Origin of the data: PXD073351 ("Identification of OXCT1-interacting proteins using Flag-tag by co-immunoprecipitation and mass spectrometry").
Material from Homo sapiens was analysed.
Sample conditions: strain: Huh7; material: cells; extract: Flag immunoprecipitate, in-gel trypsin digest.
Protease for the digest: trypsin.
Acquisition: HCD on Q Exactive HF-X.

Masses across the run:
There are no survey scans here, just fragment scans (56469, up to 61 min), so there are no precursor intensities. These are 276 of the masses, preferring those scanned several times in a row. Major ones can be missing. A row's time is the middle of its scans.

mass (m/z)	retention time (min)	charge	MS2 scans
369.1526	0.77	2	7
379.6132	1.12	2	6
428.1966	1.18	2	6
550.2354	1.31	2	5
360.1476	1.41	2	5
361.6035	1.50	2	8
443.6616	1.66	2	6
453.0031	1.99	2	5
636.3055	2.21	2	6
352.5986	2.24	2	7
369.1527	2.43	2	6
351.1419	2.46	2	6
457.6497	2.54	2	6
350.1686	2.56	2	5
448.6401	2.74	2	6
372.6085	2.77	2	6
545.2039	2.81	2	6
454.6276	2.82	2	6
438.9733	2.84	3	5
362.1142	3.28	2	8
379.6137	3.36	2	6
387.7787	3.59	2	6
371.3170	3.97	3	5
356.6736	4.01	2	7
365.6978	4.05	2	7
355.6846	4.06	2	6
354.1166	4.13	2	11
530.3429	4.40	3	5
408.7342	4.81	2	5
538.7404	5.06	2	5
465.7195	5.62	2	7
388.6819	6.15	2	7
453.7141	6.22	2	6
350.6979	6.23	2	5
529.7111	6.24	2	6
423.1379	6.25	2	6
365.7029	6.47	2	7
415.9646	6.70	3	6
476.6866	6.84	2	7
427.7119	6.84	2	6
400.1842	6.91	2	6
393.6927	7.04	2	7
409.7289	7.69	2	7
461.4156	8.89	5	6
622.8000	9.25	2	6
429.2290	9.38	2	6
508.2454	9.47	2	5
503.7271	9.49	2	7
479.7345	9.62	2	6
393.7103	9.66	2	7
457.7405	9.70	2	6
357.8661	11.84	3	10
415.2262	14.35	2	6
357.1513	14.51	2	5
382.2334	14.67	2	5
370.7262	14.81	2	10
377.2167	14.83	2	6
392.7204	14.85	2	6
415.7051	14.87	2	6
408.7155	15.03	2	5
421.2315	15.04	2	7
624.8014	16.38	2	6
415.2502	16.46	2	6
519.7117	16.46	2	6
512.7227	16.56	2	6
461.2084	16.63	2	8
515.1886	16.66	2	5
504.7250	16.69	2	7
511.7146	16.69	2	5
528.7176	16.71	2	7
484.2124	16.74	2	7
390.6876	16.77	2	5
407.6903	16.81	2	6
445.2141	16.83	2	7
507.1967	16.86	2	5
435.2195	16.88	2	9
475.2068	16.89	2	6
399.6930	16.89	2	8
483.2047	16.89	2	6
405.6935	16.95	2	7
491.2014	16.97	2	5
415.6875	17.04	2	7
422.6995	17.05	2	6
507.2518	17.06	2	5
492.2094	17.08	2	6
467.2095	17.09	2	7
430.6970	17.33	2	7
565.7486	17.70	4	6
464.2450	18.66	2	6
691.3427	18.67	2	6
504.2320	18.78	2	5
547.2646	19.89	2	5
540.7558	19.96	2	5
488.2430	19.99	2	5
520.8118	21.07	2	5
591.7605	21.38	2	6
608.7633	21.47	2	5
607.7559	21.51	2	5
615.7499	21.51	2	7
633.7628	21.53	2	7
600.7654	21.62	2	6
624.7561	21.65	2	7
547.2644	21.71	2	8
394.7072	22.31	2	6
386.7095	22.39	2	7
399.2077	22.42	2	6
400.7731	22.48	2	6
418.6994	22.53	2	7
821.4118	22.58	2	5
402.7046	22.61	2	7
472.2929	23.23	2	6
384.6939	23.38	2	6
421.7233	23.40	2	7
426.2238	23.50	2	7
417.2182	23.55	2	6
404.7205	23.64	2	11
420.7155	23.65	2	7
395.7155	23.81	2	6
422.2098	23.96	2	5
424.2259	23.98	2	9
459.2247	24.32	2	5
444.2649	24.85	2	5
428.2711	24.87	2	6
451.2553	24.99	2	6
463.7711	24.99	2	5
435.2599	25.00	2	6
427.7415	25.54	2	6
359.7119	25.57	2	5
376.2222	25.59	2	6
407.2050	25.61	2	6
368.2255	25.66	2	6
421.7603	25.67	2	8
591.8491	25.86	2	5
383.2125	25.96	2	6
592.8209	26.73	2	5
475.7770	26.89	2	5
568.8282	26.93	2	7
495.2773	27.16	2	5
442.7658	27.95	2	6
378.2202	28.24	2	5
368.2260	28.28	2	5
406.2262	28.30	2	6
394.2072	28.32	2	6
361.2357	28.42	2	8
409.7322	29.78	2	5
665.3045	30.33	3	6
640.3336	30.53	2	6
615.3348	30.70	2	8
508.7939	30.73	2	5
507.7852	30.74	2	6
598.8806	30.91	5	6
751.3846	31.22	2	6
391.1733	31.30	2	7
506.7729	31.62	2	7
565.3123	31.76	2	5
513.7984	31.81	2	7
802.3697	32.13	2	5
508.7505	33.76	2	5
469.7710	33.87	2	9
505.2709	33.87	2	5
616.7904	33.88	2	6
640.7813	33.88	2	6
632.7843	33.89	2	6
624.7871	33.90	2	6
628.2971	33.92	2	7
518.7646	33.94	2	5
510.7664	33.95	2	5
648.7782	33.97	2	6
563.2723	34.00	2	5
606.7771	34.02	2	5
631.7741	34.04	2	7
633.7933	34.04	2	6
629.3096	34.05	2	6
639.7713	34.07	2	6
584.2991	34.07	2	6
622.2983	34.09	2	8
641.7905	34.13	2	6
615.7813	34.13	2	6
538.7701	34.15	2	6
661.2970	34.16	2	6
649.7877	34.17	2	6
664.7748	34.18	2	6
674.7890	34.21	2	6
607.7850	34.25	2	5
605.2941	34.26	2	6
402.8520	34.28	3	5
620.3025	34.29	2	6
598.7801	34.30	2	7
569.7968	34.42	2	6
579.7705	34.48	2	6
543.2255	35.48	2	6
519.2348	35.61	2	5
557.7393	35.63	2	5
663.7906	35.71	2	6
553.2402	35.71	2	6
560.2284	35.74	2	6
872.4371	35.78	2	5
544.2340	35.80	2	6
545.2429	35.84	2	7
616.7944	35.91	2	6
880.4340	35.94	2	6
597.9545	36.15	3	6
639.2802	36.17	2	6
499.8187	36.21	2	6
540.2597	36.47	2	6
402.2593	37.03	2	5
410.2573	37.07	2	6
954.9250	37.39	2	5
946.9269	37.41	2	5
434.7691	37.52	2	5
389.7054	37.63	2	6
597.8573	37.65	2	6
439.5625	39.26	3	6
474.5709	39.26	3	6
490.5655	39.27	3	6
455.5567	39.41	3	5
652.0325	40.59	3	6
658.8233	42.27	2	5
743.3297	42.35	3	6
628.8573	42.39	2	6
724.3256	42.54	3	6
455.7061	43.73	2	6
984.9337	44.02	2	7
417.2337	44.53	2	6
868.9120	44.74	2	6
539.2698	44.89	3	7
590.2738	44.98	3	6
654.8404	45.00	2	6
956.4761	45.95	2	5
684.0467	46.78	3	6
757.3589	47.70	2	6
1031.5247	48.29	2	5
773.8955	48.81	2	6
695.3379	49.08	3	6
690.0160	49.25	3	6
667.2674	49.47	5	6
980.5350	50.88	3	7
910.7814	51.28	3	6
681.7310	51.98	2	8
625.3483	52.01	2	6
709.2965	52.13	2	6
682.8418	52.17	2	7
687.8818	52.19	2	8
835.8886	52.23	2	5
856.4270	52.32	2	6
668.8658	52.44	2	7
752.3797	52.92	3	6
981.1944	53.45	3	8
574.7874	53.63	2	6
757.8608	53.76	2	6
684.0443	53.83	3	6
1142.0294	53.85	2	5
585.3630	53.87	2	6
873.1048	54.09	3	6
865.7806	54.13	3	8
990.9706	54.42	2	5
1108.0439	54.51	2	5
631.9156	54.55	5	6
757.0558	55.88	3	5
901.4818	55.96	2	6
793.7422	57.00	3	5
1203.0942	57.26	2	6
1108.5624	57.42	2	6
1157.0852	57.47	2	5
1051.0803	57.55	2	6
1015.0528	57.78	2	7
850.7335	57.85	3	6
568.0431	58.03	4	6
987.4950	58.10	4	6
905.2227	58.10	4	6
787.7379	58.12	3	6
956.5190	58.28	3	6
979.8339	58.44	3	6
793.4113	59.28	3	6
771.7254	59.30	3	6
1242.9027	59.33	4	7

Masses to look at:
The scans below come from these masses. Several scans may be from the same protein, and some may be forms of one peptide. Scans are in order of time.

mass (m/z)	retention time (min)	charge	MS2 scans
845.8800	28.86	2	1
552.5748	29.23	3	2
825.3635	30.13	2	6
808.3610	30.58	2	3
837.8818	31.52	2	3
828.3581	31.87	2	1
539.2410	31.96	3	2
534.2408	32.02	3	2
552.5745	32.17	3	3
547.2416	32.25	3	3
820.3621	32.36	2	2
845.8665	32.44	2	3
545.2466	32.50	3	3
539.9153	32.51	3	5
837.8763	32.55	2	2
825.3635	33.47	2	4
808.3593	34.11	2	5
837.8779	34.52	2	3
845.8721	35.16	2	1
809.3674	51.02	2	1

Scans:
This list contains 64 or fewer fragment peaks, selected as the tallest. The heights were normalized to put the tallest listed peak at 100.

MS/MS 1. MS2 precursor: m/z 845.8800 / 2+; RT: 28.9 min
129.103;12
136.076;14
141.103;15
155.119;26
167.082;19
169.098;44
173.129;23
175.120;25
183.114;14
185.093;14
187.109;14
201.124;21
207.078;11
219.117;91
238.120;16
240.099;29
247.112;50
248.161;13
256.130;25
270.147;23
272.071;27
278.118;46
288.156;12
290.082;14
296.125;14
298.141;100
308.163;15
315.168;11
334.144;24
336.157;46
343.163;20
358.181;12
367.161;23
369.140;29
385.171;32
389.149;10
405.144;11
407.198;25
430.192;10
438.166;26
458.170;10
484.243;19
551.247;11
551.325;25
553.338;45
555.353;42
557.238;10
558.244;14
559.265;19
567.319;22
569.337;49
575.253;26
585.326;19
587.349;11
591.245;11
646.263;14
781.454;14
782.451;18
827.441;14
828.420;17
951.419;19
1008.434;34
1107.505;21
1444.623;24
Possible identities:
1. M(+15.99)VSSYVGE(+57.02)NAEFER - 15%
2. M(+15.99)VSSYVGENAEFE(+57.02)R - 10%
3. M(+15.99)VSSYVGENAE(+57.02)FER - 10%
The doubt is over which residue is modified.
From: Succinyl-CoA:3-ketoacid coenzyme A transferase 1, mitochondrial (OXCT1, P55809), if the peptide is right
Labelled peaks for the leading candidate: 175.120 (y1), 951.419 (y7), 1008.434 (y8), 1107.505 (y9), 1444.623 (y12), 247.112 (b2), 334.144 (b3), 183.114 (b2-CH4SO), 270.147 (b3-CH4SO), 219.117 (a2), 136.076 (imm. Y)

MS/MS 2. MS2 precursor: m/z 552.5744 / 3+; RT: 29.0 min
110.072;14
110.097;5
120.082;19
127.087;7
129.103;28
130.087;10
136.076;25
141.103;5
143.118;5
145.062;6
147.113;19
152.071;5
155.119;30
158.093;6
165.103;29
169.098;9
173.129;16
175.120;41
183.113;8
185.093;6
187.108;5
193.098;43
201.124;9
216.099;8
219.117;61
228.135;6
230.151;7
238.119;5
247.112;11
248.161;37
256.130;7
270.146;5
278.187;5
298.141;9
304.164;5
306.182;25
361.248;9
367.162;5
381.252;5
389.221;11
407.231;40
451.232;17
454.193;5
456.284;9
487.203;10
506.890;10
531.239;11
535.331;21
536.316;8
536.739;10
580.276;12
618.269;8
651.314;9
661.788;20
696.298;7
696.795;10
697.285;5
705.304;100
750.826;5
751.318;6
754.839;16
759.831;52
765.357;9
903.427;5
Possible identities:
1. M(+15.99)VSSYVGENAEFER plus a sodium ion in place of a proton (+21.982 Da), site not determined - 90%
From: Succinyl-CoA:3-ketoacid coenzyme A transferase 1, mitochondrial (OXCT1, P55809)
Labelled peaks: 175.120 (y1), 304.164 (y2), 451.232 (y3), 580.276 (y4), 651.314 (y5), 765.357 (y6), 487.203 (y8^2), 536.739 (y9^2), 618.269 (y10^2), 661.788 (y11^2), 705.304 (y12^2), 754.839 (y13^2), 247.112 (b2), 158.093 (y1-NH3), 696.298 (y12-H2O^2), 696.795 (y12-NH3^2), 183.113 (b2-CH4SO), 270.146 (b3-CH4SO), 219.117 (a2), 531.239 (precursor-CH4SO^3), 169.098 (internal VS-H2O), 187.108 (internal VS), 120.082 (imm. F), 136.076 (imm. Y)

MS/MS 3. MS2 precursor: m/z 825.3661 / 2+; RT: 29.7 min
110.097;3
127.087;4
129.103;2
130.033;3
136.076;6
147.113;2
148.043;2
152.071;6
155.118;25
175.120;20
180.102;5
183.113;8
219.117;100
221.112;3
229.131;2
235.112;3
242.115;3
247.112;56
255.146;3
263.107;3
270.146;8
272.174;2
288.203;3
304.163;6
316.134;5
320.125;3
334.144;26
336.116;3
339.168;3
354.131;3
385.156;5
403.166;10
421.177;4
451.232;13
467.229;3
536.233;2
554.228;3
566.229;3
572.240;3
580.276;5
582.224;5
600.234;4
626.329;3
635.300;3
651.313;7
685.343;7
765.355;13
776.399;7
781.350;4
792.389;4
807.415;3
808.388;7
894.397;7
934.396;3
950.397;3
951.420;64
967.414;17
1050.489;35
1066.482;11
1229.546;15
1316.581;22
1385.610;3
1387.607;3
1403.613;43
Against scan 2, this peptide measures about 5.98 Da lighter. Shared peaks include that scan's y1, y2, y3, y4, y5 and y6.
Possible identities:
1. M(+31.99)VSSYVGENAEFER - 85%
From: Succinyl-CoA:3-ketoacid coenzyme A transferase 1, mitochondrial (OXCT1, P55809)
Labelled peaks: 175.120 (y1), 304.163 (y2), 451.232 (y3), 580.276 (y4), 651.313 (y5), 765.355 (y6), 894.397 (y7), 951.420 (y8), 1050.489 (y9), 1387.607 (y12), 263.107 (b2), 600.234 (b5), 934.396 (y8-NH3), 582.224 (b5-H2O), 235.112 (a2), 572.240 (a5), 136.076 (imm. Y)

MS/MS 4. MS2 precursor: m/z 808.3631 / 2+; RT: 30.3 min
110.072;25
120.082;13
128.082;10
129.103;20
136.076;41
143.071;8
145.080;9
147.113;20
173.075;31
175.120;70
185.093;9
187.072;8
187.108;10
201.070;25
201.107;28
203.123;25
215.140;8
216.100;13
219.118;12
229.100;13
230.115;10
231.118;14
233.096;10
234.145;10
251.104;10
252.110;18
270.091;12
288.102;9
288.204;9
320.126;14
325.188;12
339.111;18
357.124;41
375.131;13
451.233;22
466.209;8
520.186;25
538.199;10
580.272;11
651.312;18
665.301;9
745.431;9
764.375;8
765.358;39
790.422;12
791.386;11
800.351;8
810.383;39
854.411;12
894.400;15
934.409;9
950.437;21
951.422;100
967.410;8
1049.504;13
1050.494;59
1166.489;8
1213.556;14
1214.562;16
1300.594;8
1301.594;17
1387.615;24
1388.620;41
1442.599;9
Possible identities: unknown

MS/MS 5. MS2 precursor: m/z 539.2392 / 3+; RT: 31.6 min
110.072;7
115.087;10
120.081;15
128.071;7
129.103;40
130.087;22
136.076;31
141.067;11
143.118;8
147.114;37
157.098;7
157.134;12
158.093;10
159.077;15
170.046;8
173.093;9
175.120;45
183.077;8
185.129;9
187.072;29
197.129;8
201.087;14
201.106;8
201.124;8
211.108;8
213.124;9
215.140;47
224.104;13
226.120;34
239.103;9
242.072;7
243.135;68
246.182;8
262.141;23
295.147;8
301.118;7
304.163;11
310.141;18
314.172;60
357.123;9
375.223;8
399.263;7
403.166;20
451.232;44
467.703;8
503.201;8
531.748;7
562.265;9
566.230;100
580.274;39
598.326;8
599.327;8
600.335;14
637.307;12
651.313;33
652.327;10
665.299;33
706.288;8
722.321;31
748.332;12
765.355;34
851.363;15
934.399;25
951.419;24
Possible identities:
1. M(+15.99)VS(-18.01)SYVGENAEFER - 40%
2. M(+15.99)VSS(-18.01)YVGENAEFER - 40%
The doubt is over which residue is modified.
From: Succinyl-CoA:3-ketoacid coenzyme A transferase 1, mitochondrial (OXCT1, P55809)
Labelled peaks for the leading candidate: 175.120 (y1), 304.163 (y2), 451.232 (y3), 226.120 (y3^2), 580.274 (y4), 651.313 (y5), 765.355 (y6), 951.419 (y8), 403.166 (b4), 566.230 (b5), 665.299 (b6), 722.321 (b7), 851.363 (b8), 158.093 (y1-NH3), 562.265 (y4-H2O), 748.332 (y6-NH3), 934.399 (y8-NH3), 467.703 (y8-NH3^2), 637.307 (a6), 129.103 (internal VG-CO), 157.098 (internal VG), 159.077 (internal GE-CO), 173.093 (internal AE-CO), 183.077 (internal AE-H2O), 187.072 (internal GE), 201.087 (internal AE), 120.081 (imm. F), 136.076 (imm. Y)

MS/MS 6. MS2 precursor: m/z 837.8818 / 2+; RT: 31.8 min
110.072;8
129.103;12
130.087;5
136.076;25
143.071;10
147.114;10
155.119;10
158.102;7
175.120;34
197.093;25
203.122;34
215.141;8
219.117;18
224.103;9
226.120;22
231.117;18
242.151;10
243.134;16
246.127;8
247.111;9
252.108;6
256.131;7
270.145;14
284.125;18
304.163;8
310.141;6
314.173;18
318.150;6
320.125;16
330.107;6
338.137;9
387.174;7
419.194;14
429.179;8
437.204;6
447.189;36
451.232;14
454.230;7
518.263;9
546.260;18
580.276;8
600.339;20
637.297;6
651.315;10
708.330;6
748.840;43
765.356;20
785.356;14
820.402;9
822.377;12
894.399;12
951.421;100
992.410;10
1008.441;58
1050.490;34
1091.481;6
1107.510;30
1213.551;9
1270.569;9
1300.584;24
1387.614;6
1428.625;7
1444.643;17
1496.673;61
Possible identities:
1. MVSSYVGE(+57.02)NAEFER - 40%
2. MVSSYVGENAE(+57.02)FER - 15%
The doubt is over which residue is modified.
From: Succinyl-CoA:3-ketoacid coenzyme A transferase 1, mitochondrial (OXCT1, P55809), if the peptide is right
Labelled peaks for the leading candidate: 175.120 (y1), 304.163 (y2), 451.232 (y3), 580.276 (y4), 651.315 (y5), 765.356 (y6), 951.421 (y7), 1008.441 (y8), 1107.510 (y9), 1270.569 (y10), 1444.643 (y12), 231.117 (b2), 318.150 (b3), 387.174 (b4-H2O), 203.122 (a2), 320.125 (internal SSY-H2O), 338.137 (internal SSY), 437.204 (internal VSSY), 136.076 (imm. Y)

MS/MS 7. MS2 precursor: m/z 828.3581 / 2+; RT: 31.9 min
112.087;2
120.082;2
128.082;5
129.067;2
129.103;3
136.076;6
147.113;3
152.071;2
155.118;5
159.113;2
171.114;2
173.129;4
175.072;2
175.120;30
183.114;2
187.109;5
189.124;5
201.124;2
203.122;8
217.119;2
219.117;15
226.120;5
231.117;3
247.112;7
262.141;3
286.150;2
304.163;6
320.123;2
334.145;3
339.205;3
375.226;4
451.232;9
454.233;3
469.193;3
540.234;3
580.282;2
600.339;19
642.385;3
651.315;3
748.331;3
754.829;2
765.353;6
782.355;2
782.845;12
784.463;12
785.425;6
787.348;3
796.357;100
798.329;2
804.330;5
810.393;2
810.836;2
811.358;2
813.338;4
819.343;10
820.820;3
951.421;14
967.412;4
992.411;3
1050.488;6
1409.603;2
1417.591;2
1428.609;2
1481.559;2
Possible identities: no peptide assigned

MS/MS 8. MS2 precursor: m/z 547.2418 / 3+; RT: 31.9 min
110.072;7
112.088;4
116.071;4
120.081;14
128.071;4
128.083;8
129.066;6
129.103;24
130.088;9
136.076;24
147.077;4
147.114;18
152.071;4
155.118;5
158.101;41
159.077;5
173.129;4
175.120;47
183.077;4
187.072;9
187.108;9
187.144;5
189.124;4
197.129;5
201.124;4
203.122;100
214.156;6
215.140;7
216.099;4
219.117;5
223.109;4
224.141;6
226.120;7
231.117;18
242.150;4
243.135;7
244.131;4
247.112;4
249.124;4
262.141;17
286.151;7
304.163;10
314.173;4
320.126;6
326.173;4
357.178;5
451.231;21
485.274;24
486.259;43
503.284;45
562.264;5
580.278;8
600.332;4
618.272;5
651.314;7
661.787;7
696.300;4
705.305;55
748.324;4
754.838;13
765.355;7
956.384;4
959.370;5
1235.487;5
Relative to scan 2, the neutral mass is about 16.00 Da lighter. Recurring here: scan 2's y3, y4, y5, y6, y10^2, y11^2, y12^2 and y13^2. Shifted by that mass: that scan's b2 to 231.117.
Possible identities:
1. MVSSYVGENAEFER, carrying a sodium ion in place of a proton (+21.982 Da) at an undetermined site - 90%
From: Succinyl-CoA:3-ketoacid coenzyme A transferase 1, mitochondrial (OXCT1, P55809)
Labelled peaks: 175.120 (y1), 304.163 (y2), 451.231 (y3), 226.120 (y3^2), 580.278 (y4), 651.314 (y5), 765.355 (y6), 618.272 (y10^2), 661.787 (y11^2), 705.305 (y12^2), 754.838 (y13^2), 231.117 (b2), 286.151 (y2-H2O), 562.264 (y4-H2O), 748.324 (y6-NH3), 956.384 (y8-NH3), 696.300 (y12-H2O^2), 203.122 (a2), 187.108 (internal VS), 112.088 (imm. R-NH3), 120.081 (imm. F), 136.076 (imm. Y)

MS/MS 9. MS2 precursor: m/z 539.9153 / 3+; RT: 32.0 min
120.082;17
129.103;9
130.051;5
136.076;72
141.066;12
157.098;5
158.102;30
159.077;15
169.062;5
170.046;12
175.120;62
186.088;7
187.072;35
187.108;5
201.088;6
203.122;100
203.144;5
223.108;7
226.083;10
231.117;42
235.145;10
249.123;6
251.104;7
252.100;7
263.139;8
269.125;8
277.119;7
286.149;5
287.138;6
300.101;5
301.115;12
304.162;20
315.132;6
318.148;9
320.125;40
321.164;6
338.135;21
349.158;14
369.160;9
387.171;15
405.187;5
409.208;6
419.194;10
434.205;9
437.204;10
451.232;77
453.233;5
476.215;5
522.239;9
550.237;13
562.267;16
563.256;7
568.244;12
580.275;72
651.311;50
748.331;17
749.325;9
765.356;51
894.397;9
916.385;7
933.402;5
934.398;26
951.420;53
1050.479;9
Compared with scan 8, this peptide measures about 21.98 Da lighter. The peaks in common include scan 8's b2, y1, y2, y3, y4, y5 and y6.
Possible identities:
1. MVSSYVGENAEFER - 99%
From: Succinyl-CoA:3-ketoacid coenzyme A transferase 1, mitochondrial (OXCT1, P55809)
Labelled peaks: 175.120 (y1), 304.162 (y2), 451.232 (y3), 580.275 (y4), 651.311 (y5), 765.356 (y6), 894.397 (y7), 951.420 (y8), 476.215 (y8^2), 1050.479 (y9), 231.117 (b2), 318.148 (b3), 568.244 (b5), 286.149 (y2-H2O), 287.138 (y2-NH3), 434.205 (y3-NH3), 562.267 (y4-H2O), 748.331 (y6-NH3), 933.402 (y8-H2O), 934.398 (y8-NH3), 387.171 (b4-H2O), 550.237 (b5-H2O), 203.122 (a2), 129.103 (internal VG-CO), 157.098 (internal VG), 159.077 (internal GE-CO), 169.062 (internal GE-H2O), 186.088 (internal NA), 187.072 (internal GE), 187.108 (internal VS), 201.088 (internal AE), 223.108 (internal SY-CO), 235.145 (internal YV-CO), 249.123 (internal EF-CO), 251.104 (internal SY), 263.139 (internal YV), 277.119 (internal EF), 301.115 (internal GEN), 315.132 (internal ENA), 320.125 (internal SSY-H2O), 338.135 (internal SSY), 437.204 (internal VSSY), 120.082 (imm. F), 136.076 (imm. Y)

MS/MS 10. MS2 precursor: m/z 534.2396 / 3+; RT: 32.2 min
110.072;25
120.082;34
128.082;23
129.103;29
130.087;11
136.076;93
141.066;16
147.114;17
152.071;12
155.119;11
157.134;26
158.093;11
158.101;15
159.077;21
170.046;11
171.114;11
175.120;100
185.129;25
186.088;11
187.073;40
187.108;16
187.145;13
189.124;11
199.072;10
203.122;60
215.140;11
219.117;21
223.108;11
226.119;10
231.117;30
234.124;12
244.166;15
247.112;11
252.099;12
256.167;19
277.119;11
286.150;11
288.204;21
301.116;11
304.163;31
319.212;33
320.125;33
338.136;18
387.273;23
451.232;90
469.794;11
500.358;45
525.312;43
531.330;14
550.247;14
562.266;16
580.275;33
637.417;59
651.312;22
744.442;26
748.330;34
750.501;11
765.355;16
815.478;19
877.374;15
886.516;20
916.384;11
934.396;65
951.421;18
Possible identities: no peptide assigned

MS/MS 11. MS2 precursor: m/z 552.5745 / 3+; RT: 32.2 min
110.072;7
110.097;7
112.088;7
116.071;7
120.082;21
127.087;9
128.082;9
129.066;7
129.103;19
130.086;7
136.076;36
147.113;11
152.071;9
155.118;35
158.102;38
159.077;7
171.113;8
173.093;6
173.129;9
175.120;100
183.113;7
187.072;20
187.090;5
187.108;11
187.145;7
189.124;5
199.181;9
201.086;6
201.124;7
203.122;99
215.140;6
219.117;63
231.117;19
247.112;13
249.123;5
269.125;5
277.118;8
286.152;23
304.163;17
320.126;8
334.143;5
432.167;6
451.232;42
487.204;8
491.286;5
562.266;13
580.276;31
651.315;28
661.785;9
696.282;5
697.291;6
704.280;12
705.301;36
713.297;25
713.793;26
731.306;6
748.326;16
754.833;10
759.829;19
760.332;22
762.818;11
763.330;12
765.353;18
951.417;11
Same precursor as scan 2, but 3 min later. Recurring here: that scan's y3, y4, y5, y6, y8^2, y11^2, y12^2 and y13^2.
Possible identities:
1. M(+15.99)VSSYVGENAEFER with a sodium ion in place of a proton (+21.982 Da) (unlocalised) - 90%
From: Succinyl-CoA:3-ketoacid coenzyme A transferase 1, mitochondrial (OXCT1, P55809)
Labelled peaks: 175.120 (y1), 304.163 (y2), 451.232 (y3), 580.276 (y4), 651.315 (y5), 765.353 (y6), 487.204 (y8^2), 661.785 (y11^2), 705.301 (y12^2), 754.833 (y13^2), 247.112 (b2), 334.143 (b3), 286.152 (y2-H2O), 562.266 (y4-H2O), 748.326 (y6-NH3), 183.113 (b2-CH4SO), 219.117 (a2), 173.093 (internal AE-CO), 187.108 (internal VS), 201.086 (internal AE), 249.123 (internal EF-CO), 277.118 (internal EF), 112.088 (imm. R-NH3), 120.082 (imm. F), 136.076 (imm. Y)

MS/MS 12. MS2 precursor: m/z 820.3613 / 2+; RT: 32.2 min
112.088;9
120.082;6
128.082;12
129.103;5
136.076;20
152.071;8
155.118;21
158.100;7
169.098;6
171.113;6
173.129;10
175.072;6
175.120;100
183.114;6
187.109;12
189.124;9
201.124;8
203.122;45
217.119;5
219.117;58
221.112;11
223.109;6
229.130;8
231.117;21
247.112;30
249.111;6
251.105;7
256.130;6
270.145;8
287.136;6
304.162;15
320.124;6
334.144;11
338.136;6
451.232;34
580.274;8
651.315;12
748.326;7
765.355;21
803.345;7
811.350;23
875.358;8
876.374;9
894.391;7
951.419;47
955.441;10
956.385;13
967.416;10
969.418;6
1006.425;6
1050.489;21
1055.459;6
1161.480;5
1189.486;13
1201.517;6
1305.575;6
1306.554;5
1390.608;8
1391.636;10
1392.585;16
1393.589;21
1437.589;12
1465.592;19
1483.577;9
The same neutral mass and time as scan 8, whose b2, y2, y3, y4, y5 and y6 recur. So this is probably the same peptide, although on its own this scan gives no match.
Possible identities: unassigned

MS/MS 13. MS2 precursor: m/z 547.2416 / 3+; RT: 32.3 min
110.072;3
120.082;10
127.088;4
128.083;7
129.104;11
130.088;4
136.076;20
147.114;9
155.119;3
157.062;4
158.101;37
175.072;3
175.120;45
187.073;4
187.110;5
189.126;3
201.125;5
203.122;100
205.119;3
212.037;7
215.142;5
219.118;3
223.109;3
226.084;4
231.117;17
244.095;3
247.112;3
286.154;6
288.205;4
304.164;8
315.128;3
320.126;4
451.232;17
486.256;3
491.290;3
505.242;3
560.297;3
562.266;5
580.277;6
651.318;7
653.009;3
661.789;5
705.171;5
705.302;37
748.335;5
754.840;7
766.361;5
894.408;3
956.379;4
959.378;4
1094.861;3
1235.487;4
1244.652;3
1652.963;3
The same precursor as scan 8 and at about the same time. Shared peaks include that scan's y1, y2, y3, y4, y5, y11^2, y12^2 and y13^2.
Possible identities:
1. MVSSYVGENAEFER + a sodium ion in place of a proton (+21.982 Da) (site open) - 90%
From: Succinyl-CoA:3-ketoacid coenzyme A transferase 1, mitochondrial (OXCT1, P55809)
Labelled peaks: 175.120 (y1), 304.164 (y2), 451.232 (y3), 580.277 (y4), 651.318 (y5), 661.789 (y11^2), 705.302 (y12^2), 754.840 (y13^2), 231.117 (b2), 286.154 (y2-H2O), 562.266 (y4-H2O), 748.335 (y6-NH3), 956.379 (y8-NH3), 203.122 (a2), 157.062 (internal SS-H2O), 175.072 (internal SS), 187.110 (internal VS), 120.082 (imm. F), 136.076 (imm. Y)

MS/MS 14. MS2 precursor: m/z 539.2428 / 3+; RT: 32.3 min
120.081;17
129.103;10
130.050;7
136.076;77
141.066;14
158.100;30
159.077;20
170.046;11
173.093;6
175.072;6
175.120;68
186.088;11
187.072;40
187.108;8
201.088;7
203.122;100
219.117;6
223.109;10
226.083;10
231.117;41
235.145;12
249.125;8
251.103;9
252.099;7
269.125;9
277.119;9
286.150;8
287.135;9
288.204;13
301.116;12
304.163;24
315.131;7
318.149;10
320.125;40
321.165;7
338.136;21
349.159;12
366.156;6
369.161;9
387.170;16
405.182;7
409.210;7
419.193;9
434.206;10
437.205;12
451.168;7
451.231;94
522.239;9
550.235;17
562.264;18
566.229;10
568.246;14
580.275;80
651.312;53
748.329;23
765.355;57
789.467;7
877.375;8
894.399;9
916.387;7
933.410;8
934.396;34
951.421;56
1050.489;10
Possible identities:
1. M(+15.99)VSS(-18.01)YVGENAEFER - 45%
2. M(+15.99)VS(-18.01)SYVGENAEFER - 45%
The doubt is over which residue is modified.
From: Succinyl-CoA:3-ketoacid coenzyme A transferase 1, mitochondrial (OXCT1, P55809)
Labelled peaks for the leading candidate: 175.120 (y1), 304.163 (y2), 451.231 (y3), 580.275 (y4), 651.312 (y5), 765.355 (y6), 894.399 (y7), 951.421 (y8), 1050.489 (y9), 566.229 (b5), 286.150 (y2-H2O), 287.135 (y2-NH3), 434.206 (y3-NH3), 562.264 (y4-H2O), 748.329 (y6-NH3), 877.375 (y7-NH3), 933.410 (y8-H2O), 934.396 (y8-NH3), 219.117 (a2), 159.077 (internal GE-CO), 173.093 (internal AE-CO), 186.088 (internal NA), 187.072 (internal GE), 187.108 (internal VS), 201.088 (internal AE), 249.125 (internal EF-CO), 277.119 (internal EF), 301.116 (internal GEN), 315.131 (internal ENA), 320.125 (internal SS(-18.01)Y), 419.193 (internal VSS(-18.01)Y), 120.081 (imm. F), 136.076 (imm. Y)

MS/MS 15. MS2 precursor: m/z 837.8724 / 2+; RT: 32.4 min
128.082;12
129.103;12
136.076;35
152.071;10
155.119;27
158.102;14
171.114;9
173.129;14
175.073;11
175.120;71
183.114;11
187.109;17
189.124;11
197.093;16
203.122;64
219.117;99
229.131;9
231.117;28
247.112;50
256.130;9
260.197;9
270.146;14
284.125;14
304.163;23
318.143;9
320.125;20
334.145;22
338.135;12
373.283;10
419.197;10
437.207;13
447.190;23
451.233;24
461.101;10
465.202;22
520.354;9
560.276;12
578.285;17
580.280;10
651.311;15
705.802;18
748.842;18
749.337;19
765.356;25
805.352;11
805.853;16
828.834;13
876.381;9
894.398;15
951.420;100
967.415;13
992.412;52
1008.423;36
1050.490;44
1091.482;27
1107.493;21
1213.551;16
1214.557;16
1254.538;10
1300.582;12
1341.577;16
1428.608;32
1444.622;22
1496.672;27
Possible identities: unidentified

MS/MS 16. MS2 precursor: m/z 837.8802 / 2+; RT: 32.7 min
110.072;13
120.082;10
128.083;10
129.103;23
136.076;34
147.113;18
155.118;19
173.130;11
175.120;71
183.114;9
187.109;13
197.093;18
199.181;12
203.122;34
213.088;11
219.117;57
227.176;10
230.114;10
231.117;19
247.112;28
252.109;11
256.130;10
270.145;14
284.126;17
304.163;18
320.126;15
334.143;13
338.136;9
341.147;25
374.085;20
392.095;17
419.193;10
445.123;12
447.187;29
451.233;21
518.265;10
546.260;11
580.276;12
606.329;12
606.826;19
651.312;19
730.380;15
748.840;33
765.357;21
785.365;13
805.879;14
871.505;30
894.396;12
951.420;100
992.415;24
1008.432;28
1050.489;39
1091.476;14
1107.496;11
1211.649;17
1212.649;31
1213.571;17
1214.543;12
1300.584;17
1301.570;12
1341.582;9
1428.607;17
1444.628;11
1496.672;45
Possible identities: no peptide assigned

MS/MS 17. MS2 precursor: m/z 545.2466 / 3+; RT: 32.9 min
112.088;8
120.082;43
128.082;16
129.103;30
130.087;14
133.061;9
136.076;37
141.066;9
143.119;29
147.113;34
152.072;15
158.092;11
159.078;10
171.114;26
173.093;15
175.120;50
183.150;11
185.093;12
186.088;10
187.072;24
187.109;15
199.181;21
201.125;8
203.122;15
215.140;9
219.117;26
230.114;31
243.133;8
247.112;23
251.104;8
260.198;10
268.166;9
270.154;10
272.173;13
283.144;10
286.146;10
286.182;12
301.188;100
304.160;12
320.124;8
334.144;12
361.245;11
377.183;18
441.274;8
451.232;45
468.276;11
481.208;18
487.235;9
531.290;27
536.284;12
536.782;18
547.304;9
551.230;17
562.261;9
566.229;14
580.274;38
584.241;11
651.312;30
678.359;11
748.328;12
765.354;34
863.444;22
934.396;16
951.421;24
Compared with scan 9, the neutral mass is about 15.99 Da heavier. Recurring here: scan 9's y1, y2, y3, y4, y5, y6 and y8. Shifted by that mass: that scan's b2 to 247.112, b3 to 334.144, b5 to 584.241.
Possible identities:
1. M(+15.99)VSSYVGENAEFER - 99%
From: Succinyl-CoA:3-ketoacid coenzyme A transferase 1, mitochondrial (OXCT1, P55809)
Labelled peaks: 175.120 (y1), 304.160 (y2), 451.232 (y3), 580.274 (y4), 651.312 (y5), 765.354 (y6), 951.421 (y8), 247.112 (b2), 334.144 (b3), 584.241 (b5), 158.092 (y1-NH3), 562.261 (y4-H2O), 748.328 (y6-NH3), 934.396 (y8-NH3), 566.229 (b5-H2O), 219.117 (a2), 112.088 (imm. R-NH3), 120.082 (imm. F), 136.076 (imm. Y)

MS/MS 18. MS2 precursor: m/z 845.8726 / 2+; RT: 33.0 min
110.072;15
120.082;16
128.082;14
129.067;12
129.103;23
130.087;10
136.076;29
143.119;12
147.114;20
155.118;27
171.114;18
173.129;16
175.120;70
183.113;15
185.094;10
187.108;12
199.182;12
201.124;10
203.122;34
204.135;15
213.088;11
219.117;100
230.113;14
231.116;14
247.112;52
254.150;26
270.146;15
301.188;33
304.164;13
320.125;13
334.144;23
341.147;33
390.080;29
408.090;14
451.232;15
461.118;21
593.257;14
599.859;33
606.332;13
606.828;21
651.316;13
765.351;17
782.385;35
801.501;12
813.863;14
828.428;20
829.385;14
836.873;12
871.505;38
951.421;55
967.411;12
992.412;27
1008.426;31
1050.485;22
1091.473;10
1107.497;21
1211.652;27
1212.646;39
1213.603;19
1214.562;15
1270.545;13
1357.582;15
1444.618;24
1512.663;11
Possible identities:
1. M(+15.99)VSSYVGE(+57.02)NAEFER - 35%
From: Succinyl-CoA:3-ketoacid coenzyme A transferase 1, mitochondrial (OXCT1, P55809), if the peptide is right
Labelled peaks: 175.120 (y1), 304.164 (y2), 451.232 (y3), 651.316 (y5), 765.351 (y6), 951.421 (y7), 1008.426 (y8), 1107.497 (y9), 1270.545 (y10), 1357.582 (y11), 1444.618 (y12), 247.112 (b2), 334.144 (b3), 183.113 (b2-CH4SO), 270.146 (b3-CH4SO), 219.117 (a2), 836.873 (precursor-H2O^2), 120.082 (imm. F), 136.076 (imm. Y)

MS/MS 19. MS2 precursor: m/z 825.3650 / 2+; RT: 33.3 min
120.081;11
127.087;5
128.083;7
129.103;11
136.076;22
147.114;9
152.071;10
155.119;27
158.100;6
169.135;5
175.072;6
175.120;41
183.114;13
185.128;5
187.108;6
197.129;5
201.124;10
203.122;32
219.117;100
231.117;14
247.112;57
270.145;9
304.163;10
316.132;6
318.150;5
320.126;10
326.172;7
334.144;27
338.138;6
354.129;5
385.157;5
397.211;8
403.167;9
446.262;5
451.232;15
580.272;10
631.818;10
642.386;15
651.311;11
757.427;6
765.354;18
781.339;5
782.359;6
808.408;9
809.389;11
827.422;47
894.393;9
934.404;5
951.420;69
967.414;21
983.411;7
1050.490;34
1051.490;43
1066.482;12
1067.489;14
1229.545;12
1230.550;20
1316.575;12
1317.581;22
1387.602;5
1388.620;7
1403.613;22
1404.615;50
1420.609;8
Possible identities: no reliable match

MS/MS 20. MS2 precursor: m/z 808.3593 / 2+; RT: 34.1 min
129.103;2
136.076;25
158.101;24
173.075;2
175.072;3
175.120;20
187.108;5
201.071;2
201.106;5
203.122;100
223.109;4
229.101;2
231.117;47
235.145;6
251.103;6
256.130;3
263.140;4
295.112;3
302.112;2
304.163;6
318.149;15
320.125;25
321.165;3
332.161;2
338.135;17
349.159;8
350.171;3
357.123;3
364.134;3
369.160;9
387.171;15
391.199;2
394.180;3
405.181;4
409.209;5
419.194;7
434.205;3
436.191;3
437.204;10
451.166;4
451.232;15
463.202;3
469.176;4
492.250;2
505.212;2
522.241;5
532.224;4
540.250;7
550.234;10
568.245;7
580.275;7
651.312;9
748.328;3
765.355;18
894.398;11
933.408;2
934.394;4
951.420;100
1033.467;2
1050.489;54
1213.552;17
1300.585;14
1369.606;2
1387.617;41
Possible identities: unassigned

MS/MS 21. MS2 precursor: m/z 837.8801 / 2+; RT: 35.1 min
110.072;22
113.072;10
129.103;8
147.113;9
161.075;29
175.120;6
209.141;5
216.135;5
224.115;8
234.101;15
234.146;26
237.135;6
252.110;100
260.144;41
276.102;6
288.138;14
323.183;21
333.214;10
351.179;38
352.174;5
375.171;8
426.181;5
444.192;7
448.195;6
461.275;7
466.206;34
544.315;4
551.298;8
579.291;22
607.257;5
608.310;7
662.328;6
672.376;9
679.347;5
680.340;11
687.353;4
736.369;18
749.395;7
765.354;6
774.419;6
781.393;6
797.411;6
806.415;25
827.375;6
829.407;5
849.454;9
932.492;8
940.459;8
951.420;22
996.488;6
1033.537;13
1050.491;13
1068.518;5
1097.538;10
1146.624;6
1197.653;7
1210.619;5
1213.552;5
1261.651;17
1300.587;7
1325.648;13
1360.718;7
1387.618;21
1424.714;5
Against scan 9, the neutral mass is about 57.02 Da heavier. The peaks in common include scan 9's y1, y6, y8 and y9. Shifted by that mass: that scan's b2 to 288.138, b3 to 375.171.
Possible identities:
1. (+57.02)-MVSSYVGENAEFER - 55%
2. M(+57.02)VSSYVGENAEFER - 15%
The doubt is over which residue is modified.
From: Succinyl-CoA:3-ketoacid coenzyme A transferase 1, mitochondrial (OXCT1, P55809), if the peptide is right
Labelled peaks for the leading candidate: 175.120 (y1), 765.354 (y6), 951.420 (y8), 1050.491 (y9), 1213.552 (y10), 1300.587 (y11), 1387.618 (y12), 288.138 (b2), 375.171 (b3), 444.192 (b4-H2O), 607.257 (b5-H2O), 161.075 (a1), 260.144 (a2)

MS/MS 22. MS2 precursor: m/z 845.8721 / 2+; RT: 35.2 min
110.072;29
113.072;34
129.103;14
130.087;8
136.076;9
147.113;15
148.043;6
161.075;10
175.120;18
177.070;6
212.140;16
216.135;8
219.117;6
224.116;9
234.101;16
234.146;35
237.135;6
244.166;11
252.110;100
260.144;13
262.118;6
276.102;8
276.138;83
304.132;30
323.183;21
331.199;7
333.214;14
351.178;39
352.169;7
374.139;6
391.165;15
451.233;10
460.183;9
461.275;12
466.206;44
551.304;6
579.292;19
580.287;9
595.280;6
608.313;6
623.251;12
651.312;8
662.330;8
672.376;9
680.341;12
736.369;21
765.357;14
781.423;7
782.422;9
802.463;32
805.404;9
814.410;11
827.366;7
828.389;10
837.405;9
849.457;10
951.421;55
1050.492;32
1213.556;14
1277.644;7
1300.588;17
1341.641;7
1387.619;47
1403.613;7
Relative to scan 17, this peptide measures about 57.01 Da heavier. Recurring here: that scan's y1, y3, y5, y6 and y8. Moved by the same mass: scan 17's b3 to 391.165.
Possible identities:
1. (+57.02)-M(+15.99)VSSYVGENAEFER - 65%
From: Succinyl-CoA:3-ketoacid coenzyme A transferase 1, mitochondrial (OXCT1, P55809), if the peptide is right
Labelled peaks: 175.120 (y1), 451.233 (y3), 651.312 (y5), 765.357 (y6), 951.421 (y8), 1050.492 (y9), 1213.556 (y10), 1300.588 (y11), 1387.619 (y12), 304.132 (b2), 391.165 (b3), 623.251 (b5-H2O), 177.070 (a1), 276.138 (a2), 136.076 (imm. Y)

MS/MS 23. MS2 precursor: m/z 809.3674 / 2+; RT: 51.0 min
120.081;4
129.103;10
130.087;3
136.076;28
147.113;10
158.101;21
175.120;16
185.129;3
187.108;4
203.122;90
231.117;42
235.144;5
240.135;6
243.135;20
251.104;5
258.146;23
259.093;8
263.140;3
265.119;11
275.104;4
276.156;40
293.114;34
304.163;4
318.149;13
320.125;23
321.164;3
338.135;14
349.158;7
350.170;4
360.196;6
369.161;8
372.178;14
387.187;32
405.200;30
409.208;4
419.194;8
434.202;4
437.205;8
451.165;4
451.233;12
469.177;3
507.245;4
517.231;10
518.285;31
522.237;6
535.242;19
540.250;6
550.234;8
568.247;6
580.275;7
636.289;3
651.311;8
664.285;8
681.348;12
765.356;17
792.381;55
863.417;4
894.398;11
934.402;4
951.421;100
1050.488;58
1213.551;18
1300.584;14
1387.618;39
Same neutral mass as scan 9, at another charge, but 19 min later. Recurring here: that scan's y2, y3, y4, y5, y6, y7, y8 and y9.
Possible identities:
1. MVSSYVGENAEFER - 99%
From: Succinyl-CoA:3-ketoacid coenzyme A transferase 1, mitochondrial (OXCT1, P55809)
Labelled peaks: 175.120 (y1), 304.163 (y2), 451.233 (y3), 580.275 (y4), 651.311 (y5), 765.356 (y6), 894.398 (y7), 951.421 (y8), 1050.488 (y9), 1213.551 (y10), 1300.584 (y11), 1387.618 (y12), 231.117 (b2), 318.149 (b3), 568.247 (b5), 434.202 (y3-NH3), 934.402 (y8-NH3), 517.231 (y9-NH3^2), 550.234 (b5-H2O), 203.122 (a2), 540.250 (a5), 187.108 (internal VS), 235.144 (internal YV-CO), 251.104 (internal SY), 263.140 (internal YV), 320.125 (internal SSY-H2O), 338.135 (internal SSY), 350.170 (internal SYV), 437.205 (internal VSSY), 120.081 (imm. F), 136.076 (imm. Y)

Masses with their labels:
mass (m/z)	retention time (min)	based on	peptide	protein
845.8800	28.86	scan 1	M(+15.99)VSSYVGE(+57.02)NAEFER (only a guess)	OXCT1, if the peptide is right
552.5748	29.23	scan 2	M(+15.99)VSSYVGENAEFER + a sodium ion in place of a proton (+21.982 Da) (site open)	OXCT1
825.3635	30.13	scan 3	M(+31.99)VSSYVGENAEFER	OXCT1
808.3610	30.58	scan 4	unknown	-
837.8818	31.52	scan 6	MVSSYVGE(+57.02)NAEFER (only a guess)	OXCT1, if the peptide is right
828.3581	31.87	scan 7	unknown	-
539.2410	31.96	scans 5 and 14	M(+15.99)VSS(-18.01)YVGENAEFER (site uncertain)	OXCT1
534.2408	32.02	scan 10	unknown	-
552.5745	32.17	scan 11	M(+15.99)VSSYVGENAEFER and a sodium ion in place of a proton (+21.982 Da), position not fixed by the fragments	OXCT1
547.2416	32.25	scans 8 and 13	MVSSYVGENAEFER plus a sodium ion in place of a proton (+21.982 Da), site not determined	OXCT1
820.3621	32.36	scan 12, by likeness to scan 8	MVSSYVGENAEFER, carrying a sodium ion in place of a proton (+21.982 Da) at an undetermined site	OXCT1
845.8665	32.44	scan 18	M(+15.99)VSSYVGE(+57.02)NAEFER (only a guess)	OXCT1, if the peptide is right
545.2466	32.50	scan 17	M(+15.99)VSSYVGENAEFER	OXCT1
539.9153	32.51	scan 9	MVSSYVGENAEFER	OXCT1
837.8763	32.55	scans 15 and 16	unknown	-
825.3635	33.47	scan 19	unknown	-
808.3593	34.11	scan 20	unknown	-
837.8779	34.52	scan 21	(+57.02)-MVSSYVGENAEFER (uncertain)	OXCT1, if the peptide is right
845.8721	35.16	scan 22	(+57.02)-M(+15.99)VSSYVGENAEFER (uncertain)	OXCT1, if the peptide is right
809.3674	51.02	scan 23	MVSSYVGENAEFER	OXCT1